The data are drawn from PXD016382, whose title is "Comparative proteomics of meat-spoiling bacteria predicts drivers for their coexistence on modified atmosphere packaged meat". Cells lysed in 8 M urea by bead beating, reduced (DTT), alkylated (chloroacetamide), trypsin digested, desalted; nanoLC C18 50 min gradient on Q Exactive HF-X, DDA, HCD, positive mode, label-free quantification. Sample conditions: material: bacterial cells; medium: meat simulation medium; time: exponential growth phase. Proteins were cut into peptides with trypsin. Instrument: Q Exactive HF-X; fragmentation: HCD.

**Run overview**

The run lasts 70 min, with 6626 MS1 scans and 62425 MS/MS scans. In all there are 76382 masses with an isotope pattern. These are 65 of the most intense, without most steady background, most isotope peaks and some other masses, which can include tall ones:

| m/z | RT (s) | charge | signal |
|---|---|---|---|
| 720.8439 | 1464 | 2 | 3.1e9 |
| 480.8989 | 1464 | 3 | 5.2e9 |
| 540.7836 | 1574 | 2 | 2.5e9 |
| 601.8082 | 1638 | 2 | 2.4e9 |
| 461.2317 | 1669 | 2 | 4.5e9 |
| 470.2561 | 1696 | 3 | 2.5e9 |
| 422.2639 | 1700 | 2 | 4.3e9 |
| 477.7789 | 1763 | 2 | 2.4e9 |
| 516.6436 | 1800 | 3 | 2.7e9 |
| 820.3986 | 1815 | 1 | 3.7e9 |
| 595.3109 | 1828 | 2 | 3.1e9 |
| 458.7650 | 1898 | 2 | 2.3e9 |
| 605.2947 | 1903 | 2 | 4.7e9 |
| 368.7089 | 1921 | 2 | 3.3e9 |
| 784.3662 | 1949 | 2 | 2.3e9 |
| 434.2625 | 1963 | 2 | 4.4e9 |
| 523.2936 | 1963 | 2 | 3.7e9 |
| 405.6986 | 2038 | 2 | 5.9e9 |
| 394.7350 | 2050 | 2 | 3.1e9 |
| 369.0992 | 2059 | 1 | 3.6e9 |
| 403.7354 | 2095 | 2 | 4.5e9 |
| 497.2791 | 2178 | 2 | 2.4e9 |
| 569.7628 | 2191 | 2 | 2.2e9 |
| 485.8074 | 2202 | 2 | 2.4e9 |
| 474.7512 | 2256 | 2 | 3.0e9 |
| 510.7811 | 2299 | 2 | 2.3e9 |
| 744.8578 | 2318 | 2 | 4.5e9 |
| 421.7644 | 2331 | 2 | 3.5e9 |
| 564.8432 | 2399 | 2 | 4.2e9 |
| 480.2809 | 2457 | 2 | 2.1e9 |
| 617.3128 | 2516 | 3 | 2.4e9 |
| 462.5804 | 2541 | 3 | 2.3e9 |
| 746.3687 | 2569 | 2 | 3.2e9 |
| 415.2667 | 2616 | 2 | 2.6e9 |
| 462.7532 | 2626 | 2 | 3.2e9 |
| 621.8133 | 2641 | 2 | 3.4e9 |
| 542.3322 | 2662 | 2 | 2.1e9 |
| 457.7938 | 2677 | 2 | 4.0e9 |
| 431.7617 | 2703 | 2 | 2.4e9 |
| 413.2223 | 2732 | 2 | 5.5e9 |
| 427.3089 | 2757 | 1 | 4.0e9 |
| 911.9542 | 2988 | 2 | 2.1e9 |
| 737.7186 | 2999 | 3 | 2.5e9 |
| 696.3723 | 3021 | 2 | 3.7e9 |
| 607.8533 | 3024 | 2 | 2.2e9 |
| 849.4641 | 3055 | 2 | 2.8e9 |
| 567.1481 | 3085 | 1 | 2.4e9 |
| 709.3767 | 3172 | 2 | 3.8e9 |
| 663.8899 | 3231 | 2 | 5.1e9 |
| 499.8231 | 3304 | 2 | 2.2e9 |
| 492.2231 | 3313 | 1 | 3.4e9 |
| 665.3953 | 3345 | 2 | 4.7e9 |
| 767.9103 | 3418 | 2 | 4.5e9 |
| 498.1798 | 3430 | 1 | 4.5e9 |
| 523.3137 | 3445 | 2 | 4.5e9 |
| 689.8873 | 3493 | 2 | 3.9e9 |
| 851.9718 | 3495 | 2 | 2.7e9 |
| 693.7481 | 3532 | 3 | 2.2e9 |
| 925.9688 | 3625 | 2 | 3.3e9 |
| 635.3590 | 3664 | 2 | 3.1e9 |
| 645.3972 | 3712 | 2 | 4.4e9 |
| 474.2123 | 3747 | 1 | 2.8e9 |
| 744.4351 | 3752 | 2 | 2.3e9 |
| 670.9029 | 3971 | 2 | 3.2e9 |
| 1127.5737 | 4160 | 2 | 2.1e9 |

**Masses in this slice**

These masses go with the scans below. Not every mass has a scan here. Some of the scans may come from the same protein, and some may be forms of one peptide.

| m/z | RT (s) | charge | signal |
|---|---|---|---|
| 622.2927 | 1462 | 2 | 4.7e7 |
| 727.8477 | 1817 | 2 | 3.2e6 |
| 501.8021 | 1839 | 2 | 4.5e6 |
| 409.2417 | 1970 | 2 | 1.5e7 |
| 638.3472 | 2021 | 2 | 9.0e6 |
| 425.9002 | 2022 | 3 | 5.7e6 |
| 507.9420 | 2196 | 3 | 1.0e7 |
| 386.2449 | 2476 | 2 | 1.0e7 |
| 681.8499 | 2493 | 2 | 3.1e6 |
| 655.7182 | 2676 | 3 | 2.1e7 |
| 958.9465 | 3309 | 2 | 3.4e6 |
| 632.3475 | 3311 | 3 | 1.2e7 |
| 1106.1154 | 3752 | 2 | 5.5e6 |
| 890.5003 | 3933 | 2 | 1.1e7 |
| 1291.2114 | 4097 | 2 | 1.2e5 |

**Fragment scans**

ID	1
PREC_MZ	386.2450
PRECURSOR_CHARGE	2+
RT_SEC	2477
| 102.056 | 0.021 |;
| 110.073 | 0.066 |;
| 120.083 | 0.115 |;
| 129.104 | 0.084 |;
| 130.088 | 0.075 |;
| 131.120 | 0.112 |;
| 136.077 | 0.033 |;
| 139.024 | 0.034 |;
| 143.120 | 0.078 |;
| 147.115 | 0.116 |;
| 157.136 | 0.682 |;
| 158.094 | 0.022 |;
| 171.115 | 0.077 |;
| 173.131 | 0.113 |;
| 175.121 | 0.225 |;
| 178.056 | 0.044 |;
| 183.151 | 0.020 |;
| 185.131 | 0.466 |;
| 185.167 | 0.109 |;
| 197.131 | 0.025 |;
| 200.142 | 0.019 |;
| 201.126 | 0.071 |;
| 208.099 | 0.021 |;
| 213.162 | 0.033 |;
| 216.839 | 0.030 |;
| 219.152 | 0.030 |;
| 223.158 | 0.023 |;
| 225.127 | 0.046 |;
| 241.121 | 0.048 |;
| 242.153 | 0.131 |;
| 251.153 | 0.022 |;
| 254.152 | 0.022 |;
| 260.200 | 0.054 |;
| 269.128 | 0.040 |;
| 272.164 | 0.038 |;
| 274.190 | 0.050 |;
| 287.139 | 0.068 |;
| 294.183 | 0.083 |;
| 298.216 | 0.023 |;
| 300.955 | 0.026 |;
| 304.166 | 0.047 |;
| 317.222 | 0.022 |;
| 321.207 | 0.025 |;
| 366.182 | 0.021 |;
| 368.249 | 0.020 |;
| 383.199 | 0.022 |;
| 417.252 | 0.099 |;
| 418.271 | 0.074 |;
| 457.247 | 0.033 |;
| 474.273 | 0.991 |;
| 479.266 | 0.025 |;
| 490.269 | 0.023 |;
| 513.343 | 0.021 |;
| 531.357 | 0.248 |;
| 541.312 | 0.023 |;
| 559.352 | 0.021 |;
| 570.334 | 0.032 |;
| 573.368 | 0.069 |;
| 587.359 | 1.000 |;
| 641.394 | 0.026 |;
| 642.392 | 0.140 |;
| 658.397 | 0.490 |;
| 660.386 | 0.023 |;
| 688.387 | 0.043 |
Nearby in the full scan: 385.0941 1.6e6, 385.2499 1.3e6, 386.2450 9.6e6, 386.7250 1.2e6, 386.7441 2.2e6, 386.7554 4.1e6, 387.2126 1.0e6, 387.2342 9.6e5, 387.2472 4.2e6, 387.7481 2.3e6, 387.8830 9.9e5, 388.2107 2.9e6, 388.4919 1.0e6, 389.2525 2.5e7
Assignments:
  175.121 y1 +R
  304.166 y2 +E
  417.252 y3 +I
  474.273 y4 +G
  587.359 y5 +I
  294.183 y5^2+
  658.397 y6 +A
  185.131 b2 +LA
  298.216 b3 +I
  158.094 y1-NH3
  287.139 y2-NH3
  457.247 y4-NH3
  570.334 y5-NH3
  157.136 a2
  143.120 int IG-CO
  171.115 int IG
  242.153 int AIG
  102.056 imm(E)
Leading candidate: LAIGIER (prob. 0.99)

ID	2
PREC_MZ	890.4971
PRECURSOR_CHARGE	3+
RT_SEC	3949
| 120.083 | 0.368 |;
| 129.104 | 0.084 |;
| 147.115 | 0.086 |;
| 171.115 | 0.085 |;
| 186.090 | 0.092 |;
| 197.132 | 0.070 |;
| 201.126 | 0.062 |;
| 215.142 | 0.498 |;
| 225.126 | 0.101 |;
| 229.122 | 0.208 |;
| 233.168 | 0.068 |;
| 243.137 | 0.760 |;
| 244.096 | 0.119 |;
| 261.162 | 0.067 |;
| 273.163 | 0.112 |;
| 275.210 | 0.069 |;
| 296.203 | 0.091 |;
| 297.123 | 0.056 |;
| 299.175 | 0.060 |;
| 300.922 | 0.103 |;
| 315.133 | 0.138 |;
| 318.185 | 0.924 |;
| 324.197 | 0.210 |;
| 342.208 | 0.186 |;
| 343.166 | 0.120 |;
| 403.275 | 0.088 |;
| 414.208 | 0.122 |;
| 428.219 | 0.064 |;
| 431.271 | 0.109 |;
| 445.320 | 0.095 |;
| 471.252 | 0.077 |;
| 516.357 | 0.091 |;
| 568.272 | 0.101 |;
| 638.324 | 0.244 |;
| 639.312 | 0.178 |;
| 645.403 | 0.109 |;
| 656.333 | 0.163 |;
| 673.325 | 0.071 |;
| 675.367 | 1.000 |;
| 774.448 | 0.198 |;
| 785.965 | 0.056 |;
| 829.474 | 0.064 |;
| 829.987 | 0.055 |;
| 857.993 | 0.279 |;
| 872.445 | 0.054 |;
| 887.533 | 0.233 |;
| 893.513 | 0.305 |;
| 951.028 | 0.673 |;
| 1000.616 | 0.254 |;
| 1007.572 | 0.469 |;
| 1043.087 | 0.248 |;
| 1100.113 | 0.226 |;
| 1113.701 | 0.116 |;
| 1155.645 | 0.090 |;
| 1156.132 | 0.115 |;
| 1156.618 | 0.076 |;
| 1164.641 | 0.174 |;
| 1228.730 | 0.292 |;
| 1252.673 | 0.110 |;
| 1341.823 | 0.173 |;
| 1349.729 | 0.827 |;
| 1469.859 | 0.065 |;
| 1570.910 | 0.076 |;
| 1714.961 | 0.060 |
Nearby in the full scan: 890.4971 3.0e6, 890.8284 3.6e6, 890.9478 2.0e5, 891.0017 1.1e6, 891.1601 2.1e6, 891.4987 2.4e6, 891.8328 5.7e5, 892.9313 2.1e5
Assignments:
  147.115 y1 +K
  275.210 y2 +K
  445.320 y4 +GL
  516.357 y5 +A
  645.403 y6 +E
  774.448 y7 +E
  887.533 y8 +I
  1000.616 y9 +L
  1113.701 y10 +I
  1228.730 y11 +D
  1341.823 y12 +I
  785.965 y14^2+ +TQ
  857.993 y16^2+ +GS
  893.513 y17^2+ +A
  951.028 y18^2+ +D
  1007.572 y19^2+ +I
  1043.087 y20^2+ +A
  1100.113 y21^2+ +N
  1164.641 y22^2+ +E
  243.137 b2 +EL
  342.208 b3 +V
  471.252 b4 +E
  656.333 b6 +NA
  129.104 y1-H2O
  225.126 b2-H2O
  324.197 b3-H2O
  568.272 b5-NH3
  638.324 b6-H2O
  639.312 b6-NH3
  215.142 a2
  186.090 int NA
  201.126 int VE-CO
  229.122 int VE
  244.096 int EN
  297.123 int ENA-H2O
  299.175 int NAI
  315.133 int ENA
  343.166 int VEN
  428.219 int ENAI
Leading candidate: ELVENAIDAGSTQIDILIEEAGLKK (prob. 0.90)
Likely interfering peptide: GIFLPPSQFEGLFLSK [z=2] - b2 171.115, b3 318.185, b4 431.271, y11 1252.673, y12 1349.729

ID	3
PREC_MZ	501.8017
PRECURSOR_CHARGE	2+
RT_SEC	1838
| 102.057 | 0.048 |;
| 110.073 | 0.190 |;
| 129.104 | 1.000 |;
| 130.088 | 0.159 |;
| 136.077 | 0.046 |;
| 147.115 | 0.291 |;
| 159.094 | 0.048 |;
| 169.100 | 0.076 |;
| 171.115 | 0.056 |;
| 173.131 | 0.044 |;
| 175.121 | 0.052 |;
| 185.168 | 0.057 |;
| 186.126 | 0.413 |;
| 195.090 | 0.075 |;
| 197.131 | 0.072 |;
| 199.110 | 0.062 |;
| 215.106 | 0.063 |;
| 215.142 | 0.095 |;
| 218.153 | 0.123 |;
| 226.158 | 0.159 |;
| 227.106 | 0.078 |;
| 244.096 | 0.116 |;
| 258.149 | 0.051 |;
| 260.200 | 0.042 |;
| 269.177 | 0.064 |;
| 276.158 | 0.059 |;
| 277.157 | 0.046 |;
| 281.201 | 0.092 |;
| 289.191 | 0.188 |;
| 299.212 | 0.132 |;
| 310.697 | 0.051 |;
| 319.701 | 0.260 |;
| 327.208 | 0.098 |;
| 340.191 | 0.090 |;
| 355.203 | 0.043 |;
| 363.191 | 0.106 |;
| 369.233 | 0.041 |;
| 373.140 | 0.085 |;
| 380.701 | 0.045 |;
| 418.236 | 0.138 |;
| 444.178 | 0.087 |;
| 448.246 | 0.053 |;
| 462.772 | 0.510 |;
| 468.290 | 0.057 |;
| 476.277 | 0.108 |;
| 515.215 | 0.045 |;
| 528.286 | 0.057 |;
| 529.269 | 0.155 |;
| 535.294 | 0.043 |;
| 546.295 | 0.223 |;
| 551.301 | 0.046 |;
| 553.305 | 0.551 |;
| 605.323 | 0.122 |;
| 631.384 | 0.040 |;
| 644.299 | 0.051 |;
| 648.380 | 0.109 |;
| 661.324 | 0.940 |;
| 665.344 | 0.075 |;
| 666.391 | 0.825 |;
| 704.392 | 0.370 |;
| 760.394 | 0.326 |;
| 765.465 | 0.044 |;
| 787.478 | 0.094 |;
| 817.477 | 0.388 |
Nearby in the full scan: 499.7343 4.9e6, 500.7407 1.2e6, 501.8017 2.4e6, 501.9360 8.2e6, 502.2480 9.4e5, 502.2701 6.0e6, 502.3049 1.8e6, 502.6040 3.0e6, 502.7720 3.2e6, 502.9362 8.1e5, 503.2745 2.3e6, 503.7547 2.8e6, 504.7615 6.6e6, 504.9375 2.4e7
Assignments:
  147.115 y1 +K
  276.158 y2 +E
  363.191 y3 +S
  476.277 y4 +L
  605.323 y5 +E
  704.392 y6 +V
  817.477 y7 +I
  186.126 b2 +GK
  299.212 b3 +I
  129.104 y1-H2O
  130.088 y1-NH3
  258.149 y2-H2O
  169.100 b2-NH3
  281.201 b3-H2O
  102.057 imm(E)
Leading candidate: GKIVELSEK (prob. 0.99)

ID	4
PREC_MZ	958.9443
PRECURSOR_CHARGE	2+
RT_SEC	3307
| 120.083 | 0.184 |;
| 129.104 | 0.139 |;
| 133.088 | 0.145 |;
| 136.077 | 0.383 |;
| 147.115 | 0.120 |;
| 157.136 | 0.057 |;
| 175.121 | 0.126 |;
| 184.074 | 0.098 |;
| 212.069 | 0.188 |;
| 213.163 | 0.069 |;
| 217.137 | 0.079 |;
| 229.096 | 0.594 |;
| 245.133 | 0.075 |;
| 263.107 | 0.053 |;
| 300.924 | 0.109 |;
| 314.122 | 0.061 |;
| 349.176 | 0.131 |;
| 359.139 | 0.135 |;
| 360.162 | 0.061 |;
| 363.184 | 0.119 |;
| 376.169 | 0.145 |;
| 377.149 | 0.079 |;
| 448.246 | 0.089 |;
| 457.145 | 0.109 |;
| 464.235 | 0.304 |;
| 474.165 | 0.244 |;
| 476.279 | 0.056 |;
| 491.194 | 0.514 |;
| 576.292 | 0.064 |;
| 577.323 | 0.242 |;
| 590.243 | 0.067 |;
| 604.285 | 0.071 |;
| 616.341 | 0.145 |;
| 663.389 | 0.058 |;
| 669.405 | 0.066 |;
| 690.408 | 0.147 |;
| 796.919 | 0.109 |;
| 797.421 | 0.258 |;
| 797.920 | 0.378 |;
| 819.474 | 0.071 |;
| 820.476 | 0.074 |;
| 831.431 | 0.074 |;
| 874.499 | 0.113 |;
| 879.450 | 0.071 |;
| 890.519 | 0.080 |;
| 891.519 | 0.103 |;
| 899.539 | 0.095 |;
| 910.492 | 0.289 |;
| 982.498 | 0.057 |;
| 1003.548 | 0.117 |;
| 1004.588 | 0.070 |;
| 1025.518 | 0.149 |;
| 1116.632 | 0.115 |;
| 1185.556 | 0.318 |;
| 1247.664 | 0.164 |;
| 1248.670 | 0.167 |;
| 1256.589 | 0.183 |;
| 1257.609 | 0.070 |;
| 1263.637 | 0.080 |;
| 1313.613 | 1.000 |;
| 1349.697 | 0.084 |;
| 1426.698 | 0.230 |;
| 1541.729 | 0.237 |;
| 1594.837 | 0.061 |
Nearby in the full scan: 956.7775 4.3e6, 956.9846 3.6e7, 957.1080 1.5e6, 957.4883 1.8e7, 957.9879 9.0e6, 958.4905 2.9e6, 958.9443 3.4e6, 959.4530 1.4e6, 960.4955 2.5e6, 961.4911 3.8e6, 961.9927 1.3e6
Assignments:
  175.121 y1 +R
  363.184 y3 +GM
  464.235 y4 +T
  577.323 y5 +I
  690.408 y6 +I
  910.492 y8 +GY
  1025.518 y9 +D
  1185.556 y10 +C(+57.02)
  1256.589 y11 +A
  1313.613 y12 +G
  1426.698 y13 +I
  1541.729 y14 +D
  229.096 b2 +NN
  376.169 b3 +F
  491.194 b4 +D
  604.285 b5 +I
  212.069 b2-NH3
  359.139 b3-NH3
  474.165 b4-NH3
  263.107 int FD
  377.149 int NFD
  120.083 imm(F)
  136.077 imm(Y)
Leading candidate: NNFDIGAC(+57.02)DGYIITGMR (prob. 0.99)
Likely interfering peptide: VLTAANVMIEPTTVSLEK [z=2] - y1 147.115, b2 213.163, y4 476.279, b7 669.405, y8 874.499, y9 1003.548, y10 1116.632, y11 1247.664

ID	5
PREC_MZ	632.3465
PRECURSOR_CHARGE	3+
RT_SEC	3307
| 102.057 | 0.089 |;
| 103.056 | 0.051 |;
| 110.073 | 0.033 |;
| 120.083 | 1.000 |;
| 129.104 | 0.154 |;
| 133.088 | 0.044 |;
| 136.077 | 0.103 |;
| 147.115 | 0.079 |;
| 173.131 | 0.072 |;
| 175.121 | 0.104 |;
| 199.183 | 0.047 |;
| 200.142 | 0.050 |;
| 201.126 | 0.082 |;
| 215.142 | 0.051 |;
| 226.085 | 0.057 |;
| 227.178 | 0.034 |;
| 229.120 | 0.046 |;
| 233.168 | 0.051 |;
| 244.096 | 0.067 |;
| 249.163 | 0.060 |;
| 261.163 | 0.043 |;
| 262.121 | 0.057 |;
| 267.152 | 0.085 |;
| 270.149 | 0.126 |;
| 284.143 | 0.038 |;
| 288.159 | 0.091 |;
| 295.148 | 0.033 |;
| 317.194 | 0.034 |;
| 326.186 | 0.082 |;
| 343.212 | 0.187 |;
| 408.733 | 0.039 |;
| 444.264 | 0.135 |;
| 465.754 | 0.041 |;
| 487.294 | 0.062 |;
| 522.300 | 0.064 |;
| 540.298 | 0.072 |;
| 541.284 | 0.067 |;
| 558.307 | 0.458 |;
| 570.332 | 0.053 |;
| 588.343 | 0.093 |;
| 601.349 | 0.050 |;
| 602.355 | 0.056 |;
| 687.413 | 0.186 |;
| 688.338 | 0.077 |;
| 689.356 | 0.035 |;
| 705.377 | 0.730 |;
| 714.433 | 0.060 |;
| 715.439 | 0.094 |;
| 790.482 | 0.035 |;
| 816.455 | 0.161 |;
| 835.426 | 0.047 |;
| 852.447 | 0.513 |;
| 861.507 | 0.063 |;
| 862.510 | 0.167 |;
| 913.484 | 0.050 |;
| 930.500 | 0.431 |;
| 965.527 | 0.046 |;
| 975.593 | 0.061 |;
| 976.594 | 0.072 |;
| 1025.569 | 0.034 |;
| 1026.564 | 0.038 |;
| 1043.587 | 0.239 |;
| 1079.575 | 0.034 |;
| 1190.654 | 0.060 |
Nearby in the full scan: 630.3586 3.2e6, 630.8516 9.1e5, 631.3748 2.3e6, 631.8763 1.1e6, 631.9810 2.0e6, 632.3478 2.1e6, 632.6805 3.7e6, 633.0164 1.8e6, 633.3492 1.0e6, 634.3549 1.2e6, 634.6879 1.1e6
Assignments:
  175.121 y1 +R
  343.212 y3 +PA
  444.264 y4 +T
  558.307 y5 +N
  705.377 y6 +F
  852.447 y7 +F
  965.527 y8 +L
  1079.575 y9 +N
  487.294 b5
  588.343 b6 +T
  687.413 b7 +V
  816.455 b8 +E
  408.733 b8^2+
  930.500 b9 +N
  465.754 b9^2+
  1043.587 b10 +L
  522.300 b10^2+
  1190.654 b11 +F
  326.186 y3-NH3
  540.298 y5-H2O
  541.284 y5-NH3
  835.426 y7-NH3
  270.149 b3-NH3
  570.332 b6-H2O
  1025.569 b10-H2O
  1026.564 b10-NH3
  173.131 int SI-CO
  201.126 int SI
  215.142 int IT
  226.085 int EN-H2O
  229.120 int VE
  233.168 int LF-CO
  244.096 int EN
  261.163 int LF
  262.121 int FN
  267.152 int FF-CO
  295.148 int FF
  102.057 imm(E)
  120.083 imm(F)
Leading candidate: KGTSITVENLFFNTPAR (prob. 0.99)

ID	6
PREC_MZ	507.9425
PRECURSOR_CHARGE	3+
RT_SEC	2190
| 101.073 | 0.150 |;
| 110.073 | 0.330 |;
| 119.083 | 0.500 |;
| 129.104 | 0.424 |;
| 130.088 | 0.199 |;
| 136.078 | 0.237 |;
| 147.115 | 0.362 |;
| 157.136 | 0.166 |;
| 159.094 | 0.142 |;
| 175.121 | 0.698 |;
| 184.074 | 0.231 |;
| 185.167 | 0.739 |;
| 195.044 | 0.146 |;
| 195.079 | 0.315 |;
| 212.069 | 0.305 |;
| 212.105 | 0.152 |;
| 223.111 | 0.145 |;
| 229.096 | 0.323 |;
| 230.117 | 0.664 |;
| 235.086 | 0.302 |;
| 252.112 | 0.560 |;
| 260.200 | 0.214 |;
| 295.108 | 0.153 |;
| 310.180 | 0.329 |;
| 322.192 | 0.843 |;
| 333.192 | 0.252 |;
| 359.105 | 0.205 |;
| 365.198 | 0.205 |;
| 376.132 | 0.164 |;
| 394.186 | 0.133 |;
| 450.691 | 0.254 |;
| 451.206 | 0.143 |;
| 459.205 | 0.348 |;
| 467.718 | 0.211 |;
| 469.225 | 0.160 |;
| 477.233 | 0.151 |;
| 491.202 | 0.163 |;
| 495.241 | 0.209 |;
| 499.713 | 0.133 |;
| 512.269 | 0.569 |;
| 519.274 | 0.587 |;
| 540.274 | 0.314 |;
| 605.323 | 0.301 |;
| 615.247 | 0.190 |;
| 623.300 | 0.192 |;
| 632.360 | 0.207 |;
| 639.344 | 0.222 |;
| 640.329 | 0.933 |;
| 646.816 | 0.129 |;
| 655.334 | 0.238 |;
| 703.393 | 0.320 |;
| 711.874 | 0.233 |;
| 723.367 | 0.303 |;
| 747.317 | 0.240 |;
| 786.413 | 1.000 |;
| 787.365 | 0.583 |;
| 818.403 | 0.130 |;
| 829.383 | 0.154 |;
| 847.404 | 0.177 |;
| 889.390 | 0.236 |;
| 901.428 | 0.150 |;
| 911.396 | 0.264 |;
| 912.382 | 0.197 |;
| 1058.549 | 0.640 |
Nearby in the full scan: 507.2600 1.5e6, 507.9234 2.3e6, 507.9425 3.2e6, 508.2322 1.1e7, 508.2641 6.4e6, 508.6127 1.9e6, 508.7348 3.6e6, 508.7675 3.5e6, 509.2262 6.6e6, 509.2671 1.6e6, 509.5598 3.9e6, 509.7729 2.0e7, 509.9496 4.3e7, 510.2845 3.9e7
Assignments:
  147.115 y1 +K
  260.200 y2 +L
  605.323 y5 +TDE
  1058.549 y9
  655.334 y11^2+ +NH
  711.874 y12^2+ +I
  129.104 y1-H2O
  130.088 y1-NH3
  646.816 y11-NH3^2+
  310.180 b3-NH3
  623.300 b11-NH3^2+
  185.167 a2
  365.198 int INH
  101.073 imm(Q)
  110.073 imm(H)
Leading candidate: VINHPEQVTDELK (prob. 0.99)

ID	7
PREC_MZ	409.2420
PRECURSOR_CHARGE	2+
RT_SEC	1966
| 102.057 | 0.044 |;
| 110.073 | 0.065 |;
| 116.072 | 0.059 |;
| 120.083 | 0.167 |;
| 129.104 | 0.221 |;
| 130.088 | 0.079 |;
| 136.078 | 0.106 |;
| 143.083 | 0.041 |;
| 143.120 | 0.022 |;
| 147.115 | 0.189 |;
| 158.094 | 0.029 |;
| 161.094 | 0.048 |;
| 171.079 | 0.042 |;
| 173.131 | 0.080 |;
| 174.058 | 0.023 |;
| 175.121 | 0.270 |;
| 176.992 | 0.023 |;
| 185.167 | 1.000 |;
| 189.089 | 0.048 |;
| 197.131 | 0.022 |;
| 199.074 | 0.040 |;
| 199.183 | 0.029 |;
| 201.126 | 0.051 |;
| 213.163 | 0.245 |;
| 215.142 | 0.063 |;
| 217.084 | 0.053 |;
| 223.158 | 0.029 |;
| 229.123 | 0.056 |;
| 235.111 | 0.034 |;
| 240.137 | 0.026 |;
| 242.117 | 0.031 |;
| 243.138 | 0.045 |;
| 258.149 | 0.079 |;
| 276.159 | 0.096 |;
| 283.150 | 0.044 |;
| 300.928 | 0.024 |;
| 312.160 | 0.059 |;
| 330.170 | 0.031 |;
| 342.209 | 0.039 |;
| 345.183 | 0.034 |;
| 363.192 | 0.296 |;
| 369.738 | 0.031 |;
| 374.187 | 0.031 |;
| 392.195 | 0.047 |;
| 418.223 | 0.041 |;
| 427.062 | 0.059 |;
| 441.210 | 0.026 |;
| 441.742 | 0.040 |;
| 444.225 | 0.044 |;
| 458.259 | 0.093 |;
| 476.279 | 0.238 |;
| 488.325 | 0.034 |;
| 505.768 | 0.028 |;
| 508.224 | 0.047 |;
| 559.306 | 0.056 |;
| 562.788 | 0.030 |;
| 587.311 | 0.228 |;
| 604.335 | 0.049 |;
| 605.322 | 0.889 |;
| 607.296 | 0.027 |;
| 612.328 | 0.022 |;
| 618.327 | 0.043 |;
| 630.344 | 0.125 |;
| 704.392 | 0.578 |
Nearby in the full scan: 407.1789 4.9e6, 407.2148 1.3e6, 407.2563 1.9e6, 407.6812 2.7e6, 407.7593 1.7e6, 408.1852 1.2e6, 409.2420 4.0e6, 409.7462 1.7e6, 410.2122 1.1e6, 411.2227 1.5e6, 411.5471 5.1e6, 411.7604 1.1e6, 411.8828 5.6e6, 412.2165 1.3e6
Relative to scan 3, the neutral mass is about 185.12 Da lighter. The peaks in common include that scan's y1, y2, y3, y4, y5 and y6.
Assignments:
  147.115 y1 +K
  276.159 y2 +E
  363.192 y3 +S
  476.279 y4 +L
  605.322 y5 +E
  704.392 y6 +V
  213.163 b2 +IV
  342.209 b3 +E
  129.104 y1-H2O
  130.088 y1-NH3
  258.149 y2-H2O
  345.183 y3-H2O
  587.311 y5-H2O
  185.167 a2
  173.131 int LS-CO
  189.089 int SE-CO
  199.074 int SE-H2O
  201.126 int LS
  215.142 int EL-CO
  217.084 int SE
  229.123 int VE
  243.138 int EL
  312.160 int ELS-H2O
  330.170 int ELS
  102.057 imm(E)
Leading candidate: IVELSEK (prob. 0.98)

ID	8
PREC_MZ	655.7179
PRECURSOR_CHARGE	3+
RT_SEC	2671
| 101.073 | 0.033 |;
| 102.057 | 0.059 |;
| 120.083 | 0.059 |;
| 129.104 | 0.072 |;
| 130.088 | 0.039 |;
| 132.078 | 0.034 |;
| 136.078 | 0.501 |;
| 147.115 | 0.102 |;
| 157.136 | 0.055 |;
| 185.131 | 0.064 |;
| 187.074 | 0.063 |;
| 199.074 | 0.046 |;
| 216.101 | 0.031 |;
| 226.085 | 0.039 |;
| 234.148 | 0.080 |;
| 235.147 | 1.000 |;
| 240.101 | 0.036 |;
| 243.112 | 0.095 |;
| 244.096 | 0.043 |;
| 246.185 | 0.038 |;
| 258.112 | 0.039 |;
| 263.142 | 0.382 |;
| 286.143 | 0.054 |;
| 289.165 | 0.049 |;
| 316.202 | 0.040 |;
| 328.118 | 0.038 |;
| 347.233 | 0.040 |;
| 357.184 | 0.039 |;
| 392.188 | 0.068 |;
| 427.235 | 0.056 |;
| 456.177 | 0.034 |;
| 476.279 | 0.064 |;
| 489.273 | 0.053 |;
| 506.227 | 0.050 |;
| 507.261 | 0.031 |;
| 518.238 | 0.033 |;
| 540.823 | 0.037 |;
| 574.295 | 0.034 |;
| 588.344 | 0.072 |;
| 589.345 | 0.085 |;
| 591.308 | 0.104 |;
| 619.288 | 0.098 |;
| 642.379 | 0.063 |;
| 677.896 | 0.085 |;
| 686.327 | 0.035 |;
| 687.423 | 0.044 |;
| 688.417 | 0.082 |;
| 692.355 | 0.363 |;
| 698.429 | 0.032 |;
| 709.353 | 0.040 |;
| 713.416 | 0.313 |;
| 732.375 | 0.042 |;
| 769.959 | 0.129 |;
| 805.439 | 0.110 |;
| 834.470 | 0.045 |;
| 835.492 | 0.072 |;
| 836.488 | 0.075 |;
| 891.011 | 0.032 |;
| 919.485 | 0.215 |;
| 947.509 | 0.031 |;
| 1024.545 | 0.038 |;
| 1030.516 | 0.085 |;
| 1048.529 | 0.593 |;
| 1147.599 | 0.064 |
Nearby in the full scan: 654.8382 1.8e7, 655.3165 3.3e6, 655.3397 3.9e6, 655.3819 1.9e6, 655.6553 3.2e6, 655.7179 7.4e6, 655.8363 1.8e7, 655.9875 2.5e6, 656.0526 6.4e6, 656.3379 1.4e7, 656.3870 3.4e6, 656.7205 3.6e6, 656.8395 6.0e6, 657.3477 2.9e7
Assignments:
  147.115 y1 +K
  246.185 y2 +V
  642.379 y12^2+
  677.896 y13^2+ +A
  713.416 y14^2+ +A
  769.959 y15^2+ +I
  891.011 y17^2+ +NQ
  185.131 b2 +LA
  427.235 b4 +NQ
  129.104 y1-H2O
  130.088 y1-NH3
  157.136 a2
  101.073 imm(Q)
  102.057 imm(E)
Leading candidate: LANQIAAGEVIERPASVVK (prob. 0.90)
Likely interfering peptide: YVENITDELSK [z=2] - y2 234.148, b2 263.142, y3 347.233, b3 392.188, y4 476.279, y5 591.308, y6 692.355, y7 805.439, y8 919.485, y9 1048.529, y10 1147.599

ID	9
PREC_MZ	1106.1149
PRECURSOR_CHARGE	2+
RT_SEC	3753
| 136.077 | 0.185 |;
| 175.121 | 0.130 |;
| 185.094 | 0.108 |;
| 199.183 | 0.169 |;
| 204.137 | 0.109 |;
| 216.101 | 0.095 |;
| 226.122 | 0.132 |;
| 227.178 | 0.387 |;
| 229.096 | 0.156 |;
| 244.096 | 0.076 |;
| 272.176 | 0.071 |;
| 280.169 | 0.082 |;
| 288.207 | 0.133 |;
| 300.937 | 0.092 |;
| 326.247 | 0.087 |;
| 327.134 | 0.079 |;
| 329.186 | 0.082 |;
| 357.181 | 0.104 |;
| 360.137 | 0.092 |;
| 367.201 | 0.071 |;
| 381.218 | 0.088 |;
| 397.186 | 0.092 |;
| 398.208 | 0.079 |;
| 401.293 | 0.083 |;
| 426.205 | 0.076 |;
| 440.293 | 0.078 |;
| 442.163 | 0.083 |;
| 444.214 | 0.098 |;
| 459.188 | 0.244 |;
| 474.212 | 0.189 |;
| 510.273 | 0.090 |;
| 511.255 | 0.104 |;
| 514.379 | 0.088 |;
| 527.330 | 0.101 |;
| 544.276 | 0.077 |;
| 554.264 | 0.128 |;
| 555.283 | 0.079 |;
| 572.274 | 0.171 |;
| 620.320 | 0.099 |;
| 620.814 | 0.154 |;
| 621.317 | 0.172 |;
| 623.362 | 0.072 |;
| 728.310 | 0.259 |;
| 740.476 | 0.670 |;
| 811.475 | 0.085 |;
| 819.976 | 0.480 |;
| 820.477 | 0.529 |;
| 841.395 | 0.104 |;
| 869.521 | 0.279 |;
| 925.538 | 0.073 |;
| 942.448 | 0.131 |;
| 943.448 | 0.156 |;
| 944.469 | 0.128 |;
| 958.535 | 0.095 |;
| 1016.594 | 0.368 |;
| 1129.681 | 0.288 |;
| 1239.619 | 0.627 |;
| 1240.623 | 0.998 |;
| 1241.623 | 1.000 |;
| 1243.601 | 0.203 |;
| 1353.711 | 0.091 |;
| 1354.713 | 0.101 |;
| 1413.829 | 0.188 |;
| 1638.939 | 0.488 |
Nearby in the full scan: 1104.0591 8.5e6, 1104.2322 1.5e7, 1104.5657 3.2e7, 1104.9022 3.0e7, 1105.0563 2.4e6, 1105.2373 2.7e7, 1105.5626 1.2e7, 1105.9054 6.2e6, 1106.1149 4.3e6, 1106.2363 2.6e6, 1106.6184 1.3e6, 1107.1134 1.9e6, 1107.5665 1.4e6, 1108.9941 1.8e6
Assignments:
  175.121 y1 +R
  288.207 y2 +I
  401.293 y3 +I
  514.379 y4 +L
  740.476 y6 +PE
  869.521 y7 +E
  1016.594 y8 +F
  1129.681 y9 +L
  1413.829 y12 +GNL
  1638.939 y14 +PQ
  819.976 y14^2+
  357.181 b3 +IDQ
  444.214 b4 +S
  572.274 b6 +GA
  426.205 b4-H2O
  554.264 b6-H2O
  329.186 a3
  544.276 a6
  216.101 int SGA
  226.122 int GAP
  397.186 int PQGN
  510.273 int PQGNL
  623.362 int PQGNLL
  820.477 y14^2+ M+1
Leading candidate: IDQSGAPQGNLLFEPELIIR as its M+1 isotope (prob. 0.99)

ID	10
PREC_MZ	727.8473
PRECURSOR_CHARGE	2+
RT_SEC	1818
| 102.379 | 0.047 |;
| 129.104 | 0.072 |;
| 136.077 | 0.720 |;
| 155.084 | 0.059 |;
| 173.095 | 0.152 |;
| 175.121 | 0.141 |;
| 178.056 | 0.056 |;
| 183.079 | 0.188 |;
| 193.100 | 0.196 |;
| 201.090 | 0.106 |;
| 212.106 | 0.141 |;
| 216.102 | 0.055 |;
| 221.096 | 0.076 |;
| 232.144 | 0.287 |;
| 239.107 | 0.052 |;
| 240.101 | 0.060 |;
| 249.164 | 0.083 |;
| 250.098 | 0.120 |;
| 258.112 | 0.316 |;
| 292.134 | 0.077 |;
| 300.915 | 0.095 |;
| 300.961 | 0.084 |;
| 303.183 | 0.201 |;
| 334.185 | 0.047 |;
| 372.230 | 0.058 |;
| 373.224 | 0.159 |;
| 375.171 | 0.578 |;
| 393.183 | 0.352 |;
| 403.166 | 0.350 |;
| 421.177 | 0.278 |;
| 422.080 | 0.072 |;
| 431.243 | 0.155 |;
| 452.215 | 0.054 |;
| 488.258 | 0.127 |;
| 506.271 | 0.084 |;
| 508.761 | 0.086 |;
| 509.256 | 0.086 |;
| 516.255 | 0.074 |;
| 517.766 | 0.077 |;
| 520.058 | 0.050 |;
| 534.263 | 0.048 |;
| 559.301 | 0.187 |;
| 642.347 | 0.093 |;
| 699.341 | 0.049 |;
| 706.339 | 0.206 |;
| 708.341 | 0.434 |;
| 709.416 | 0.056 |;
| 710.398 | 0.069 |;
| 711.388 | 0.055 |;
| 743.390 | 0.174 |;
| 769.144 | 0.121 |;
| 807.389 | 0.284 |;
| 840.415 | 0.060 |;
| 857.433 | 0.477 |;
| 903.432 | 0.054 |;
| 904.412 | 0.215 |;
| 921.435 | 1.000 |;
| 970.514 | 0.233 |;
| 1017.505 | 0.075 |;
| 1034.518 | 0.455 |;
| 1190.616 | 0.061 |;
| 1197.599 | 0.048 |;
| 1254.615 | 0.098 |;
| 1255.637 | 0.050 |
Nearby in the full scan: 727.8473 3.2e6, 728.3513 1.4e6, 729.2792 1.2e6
Assignments:
  175.121 y1 +R
  232.144 y2 +G
  303.183 y3 +A
  431.243 y4 +Q
  559.301 y5 +Q
  706.339 y6 +M(+15.99)
  807.389 y7 +T
  921.435 y8 +N
  1034.518 y9 +I
  517.766 y9^2+
  1254.615 y11 +GY
  201.090 b2 +EA
  258.112 b3 +G
  421.177 b4 +Y
  534.263 b5 +I
  743.390 y7-CH4SO
  857.433 y8-CH4SO
  903.432 y8-H2O
  904.412 y8-NH3
  452.215 y8-H2O^2+
  970.514 y9-CH4SO
  508.761 y9-H2O^2+
  509.256 y9-NH3^2+
  1190.616 y11-CH4SO
  183.079 b2-H2O
  240.101 b3-H2O
  403.166 b4-H2O
  516.255 b5-H2O
  173.095 a2
  393.183 a4
  506.271 a5
  193.100 int GY-CO
  216.102 int NT
  221.096 int GY
  292.134 int AGY
  136.077 imm(Y)
Leading candidate: EAGYINTM(+15.99)QQAGR (prob. 0.99)

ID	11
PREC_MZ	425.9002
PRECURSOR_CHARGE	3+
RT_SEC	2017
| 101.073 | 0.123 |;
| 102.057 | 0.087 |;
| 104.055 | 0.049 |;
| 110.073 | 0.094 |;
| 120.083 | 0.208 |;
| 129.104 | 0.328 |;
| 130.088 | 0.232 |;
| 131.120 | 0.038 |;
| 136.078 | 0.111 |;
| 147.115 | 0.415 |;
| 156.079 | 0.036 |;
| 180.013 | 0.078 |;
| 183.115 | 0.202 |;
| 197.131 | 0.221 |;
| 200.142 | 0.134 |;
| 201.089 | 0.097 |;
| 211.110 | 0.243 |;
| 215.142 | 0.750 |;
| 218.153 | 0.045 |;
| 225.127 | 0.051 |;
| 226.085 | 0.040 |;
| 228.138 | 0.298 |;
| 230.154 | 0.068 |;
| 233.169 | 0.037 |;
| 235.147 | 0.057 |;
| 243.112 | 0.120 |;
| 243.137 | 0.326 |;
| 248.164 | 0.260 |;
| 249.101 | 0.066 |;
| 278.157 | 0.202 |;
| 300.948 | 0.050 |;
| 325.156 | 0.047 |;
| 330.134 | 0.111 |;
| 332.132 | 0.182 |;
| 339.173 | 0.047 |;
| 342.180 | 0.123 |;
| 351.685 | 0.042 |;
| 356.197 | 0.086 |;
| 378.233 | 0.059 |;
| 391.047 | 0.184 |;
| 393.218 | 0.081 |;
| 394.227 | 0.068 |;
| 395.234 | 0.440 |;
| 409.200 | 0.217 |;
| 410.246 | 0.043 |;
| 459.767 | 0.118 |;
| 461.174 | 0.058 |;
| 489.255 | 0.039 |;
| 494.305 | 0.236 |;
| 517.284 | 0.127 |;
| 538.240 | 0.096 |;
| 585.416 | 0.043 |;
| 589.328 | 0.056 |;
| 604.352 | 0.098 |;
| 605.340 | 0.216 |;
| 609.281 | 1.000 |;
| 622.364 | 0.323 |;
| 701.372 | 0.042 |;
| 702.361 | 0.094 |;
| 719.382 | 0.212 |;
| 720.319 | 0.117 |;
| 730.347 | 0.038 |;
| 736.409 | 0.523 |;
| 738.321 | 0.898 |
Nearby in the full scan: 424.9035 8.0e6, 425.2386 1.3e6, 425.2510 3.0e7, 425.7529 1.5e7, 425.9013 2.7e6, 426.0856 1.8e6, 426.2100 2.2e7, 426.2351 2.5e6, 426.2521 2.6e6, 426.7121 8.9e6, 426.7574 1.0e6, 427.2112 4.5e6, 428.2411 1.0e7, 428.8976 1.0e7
Assignments:
  147.115 y1 +K
  218.153 y2 +A
  378.233 y7^2+
  459.767 y8^2+ +Y
  517.284 y9^2+ +D
  243.137 b2 +EL
  339.173 b5^2+ +DYR
  129.104 y1-H2O
  130.088 y1-NH3
  200.142 y2-H2O
  225.127 b2-H2O
  102.057 a1
  215.142 a2
  356.197 int NVAA
  136.078 imm(Y)
Leading candidate: ELDYRPNVAAK (prob. 0.99)

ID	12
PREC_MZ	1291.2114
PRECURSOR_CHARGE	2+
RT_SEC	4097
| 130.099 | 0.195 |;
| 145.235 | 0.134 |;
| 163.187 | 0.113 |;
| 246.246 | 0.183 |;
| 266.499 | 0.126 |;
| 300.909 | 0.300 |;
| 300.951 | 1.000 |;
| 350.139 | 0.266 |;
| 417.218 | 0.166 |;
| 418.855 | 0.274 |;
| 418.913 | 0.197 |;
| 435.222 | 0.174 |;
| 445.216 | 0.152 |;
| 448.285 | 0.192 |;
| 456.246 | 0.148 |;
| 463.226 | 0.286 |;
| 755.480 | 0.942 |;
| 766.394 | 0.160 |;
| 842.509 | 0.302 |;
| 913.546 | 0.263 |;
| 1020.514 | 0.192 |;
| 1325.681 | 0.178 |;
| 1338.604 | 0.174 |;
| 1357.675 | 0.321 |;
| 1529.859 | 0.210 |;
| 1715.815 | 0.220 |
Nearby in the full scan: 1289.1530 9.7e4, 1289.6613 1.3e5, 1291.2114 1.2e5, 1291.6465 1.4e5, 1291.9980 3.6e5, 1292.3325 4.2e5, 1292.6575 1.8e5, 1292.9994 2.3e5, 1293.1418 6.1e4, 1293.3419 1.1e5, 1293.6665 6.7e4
Assignments:
  448.285 y4
  755.480 y7 +PPL
  842.509 y8 +S
  913.546 y9 +A
  1529.859 y14
  350.139 b3 +EYG
  463.226 b4 +I
  445.216 b4-H2O
Leading candidate: EYGIIGFDGVFLDQIASPPLTTVK as its M+1 isotope (prob. 0.90)

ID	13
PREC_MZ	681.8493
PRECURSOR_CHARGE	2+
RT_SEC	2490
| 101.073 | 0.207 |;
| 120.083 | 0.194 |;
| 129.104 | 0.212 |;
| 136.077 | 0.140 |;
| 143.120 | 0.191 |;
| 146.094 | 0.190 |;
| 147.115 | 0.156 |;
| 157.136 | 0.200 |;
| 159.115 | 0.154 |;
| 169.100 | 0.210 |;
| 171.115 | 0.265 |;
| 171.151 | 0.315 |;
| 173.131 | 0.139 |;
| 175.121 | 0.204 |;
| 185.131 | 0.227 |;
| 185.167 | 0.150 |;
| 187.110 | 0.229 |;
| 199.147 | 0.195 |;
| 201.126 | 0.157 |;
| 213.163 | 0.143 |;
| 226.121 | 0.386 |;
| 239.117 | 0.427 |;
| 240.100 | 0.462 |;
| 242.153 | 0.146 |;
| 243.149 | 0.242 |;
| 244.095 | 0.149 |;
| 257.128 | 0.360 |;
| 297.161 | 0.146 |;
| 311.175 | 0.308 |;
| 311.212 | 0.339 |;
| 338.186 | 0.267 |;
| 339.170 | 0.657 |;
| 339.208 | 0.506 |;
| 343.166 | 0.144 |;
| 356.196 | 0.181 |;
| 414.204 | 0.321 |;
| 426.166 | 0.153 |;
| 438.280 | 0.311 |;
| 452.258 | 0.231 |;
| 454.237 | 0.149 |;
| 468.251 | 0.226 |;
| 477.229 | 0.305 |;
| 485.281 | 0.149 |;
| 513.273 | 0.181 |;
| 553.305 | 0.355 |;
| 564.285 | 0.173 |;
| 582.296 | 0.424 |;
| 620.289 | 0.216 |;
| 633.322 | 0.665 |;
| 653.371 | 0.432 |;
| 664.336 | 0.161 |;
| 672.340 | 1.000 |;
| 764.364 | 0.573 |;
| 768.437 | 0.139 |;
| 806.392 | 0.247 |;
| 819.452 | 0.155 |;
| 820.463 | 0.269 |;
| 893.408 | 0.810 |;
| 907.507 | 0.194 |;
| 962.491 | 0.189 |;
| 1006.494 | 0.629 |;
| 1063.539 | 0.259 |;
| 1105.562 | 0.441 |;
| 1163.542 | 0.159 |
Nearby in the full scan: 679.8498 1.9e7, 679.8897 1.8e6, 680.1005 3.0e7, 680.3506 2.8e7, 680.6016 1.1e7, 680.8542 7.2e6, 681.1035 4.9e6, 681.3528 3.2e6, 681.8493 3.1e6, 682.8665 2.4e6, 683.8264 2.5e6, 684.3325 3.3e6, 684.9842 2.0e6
Assignments:
  175.121 y1 +R
  477.229 y4 +AC(+57.02)A
  633.322 y6 +GV
  764.364 y7 +M
  893.408 y8 +E
  1006.494 y9 +I
  1105.562 y10 +V
  257.128 b2 +QQ
  356.196 b3 +V
  239.117 b2-H2O
  240.100 b2-NH3
  338.186 b3-H2O
  339.170 b3-NH3
  452.258 b4-NH3
  101.073 a1
  672.340 prec-H2O^2+
  143.120 int VA-CO
  171.115 int VA
  185.167 int VI-CO
  213.163 int VI
Leading candidate: QQVIEMGVAC(+57.02)AR as its M+1 isotope (prob. 0.99)

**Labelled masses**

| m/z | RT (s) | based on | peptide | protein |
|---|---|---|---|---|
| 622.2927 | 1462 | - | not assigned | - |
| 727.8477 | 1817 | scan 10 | EAGYINTM(+15.99)QQAGR | LacI family DNA-binding transcriptional regulator (A0AAW9JQ64) |
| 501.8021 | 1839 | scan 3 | GKIVELSEK | mutL |
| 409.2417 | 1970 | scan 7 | IVELSEK | mutL |
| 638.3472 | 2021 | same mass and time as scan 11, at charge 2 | ELDYRPNVAAK | LacI family DNA-binding transcriptional regulator (A0AAW9JQ64) |
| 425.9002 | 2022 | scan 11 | ELDYRPNVAAK | LacI family DNA-binding transcriptional regulator (A0AAW9JQ64) |
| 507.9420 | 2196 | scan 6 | VINHPEQVTDELK | LacI family DNA-binding transcriptional regulator (A0AAW9JQ64) |
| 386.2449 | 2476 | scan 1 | LAIGIER | LacI family DNA-binding transcriptional regulator (A0AAW9JQ64) |
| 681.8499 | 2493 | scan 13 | QQVIEMGVAC(+57.02)AR as its M+1 isotope | LacI family DNA-binding transcriptional regulator (A0AAW9JQ64) |
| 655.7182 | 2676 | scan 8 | LANQIAAGEVIERPASVVK | mutL |
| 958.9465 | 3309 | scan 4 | NNFDIGAC(+57.02)DGYIITGMR | LacI family DNA-binding transcriptional regulator (A0AAW9JQ64) |
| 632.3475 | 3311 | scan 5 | KGTSITVENLFFNTPAR | mutL |
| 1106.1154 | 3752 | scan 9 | IDQSGAPQGNLLFEPELIIR as its M+1 isotope | LacI family DNA-binding transcriptional regulator (A0AAW9JQ64) |
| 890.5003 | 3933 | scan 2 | ELVENAIDAGSTQIDILIEEAGLKK | mutL |
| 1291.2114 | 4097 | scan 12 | EYGIIGFDGVFLDQIASPPLTTVK as its M+1 isotope | LacI family DNA-binding transcriptional regulator (A0AAW9JQ64) |

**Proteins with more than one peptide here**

- Scans 1, 4, 6, 9, 10, 11, 12 and 13: 8 peptides of LacI family DNA-binding transcriptional regulator (RAK27_08050, A0AAW9JQ64). These scans cover residues 21-33, 42-52, 101-117, 183-195, 233-239, 251-286 and 292-311 of its 320 residues.
- Scans 2, 3, 5, 7 and 8: 5 peptides of DNA mismatch repair protein MutL (mutL, A0AAW9K099). These scans cover residues 2-54 and 140-156 of its 707 residues.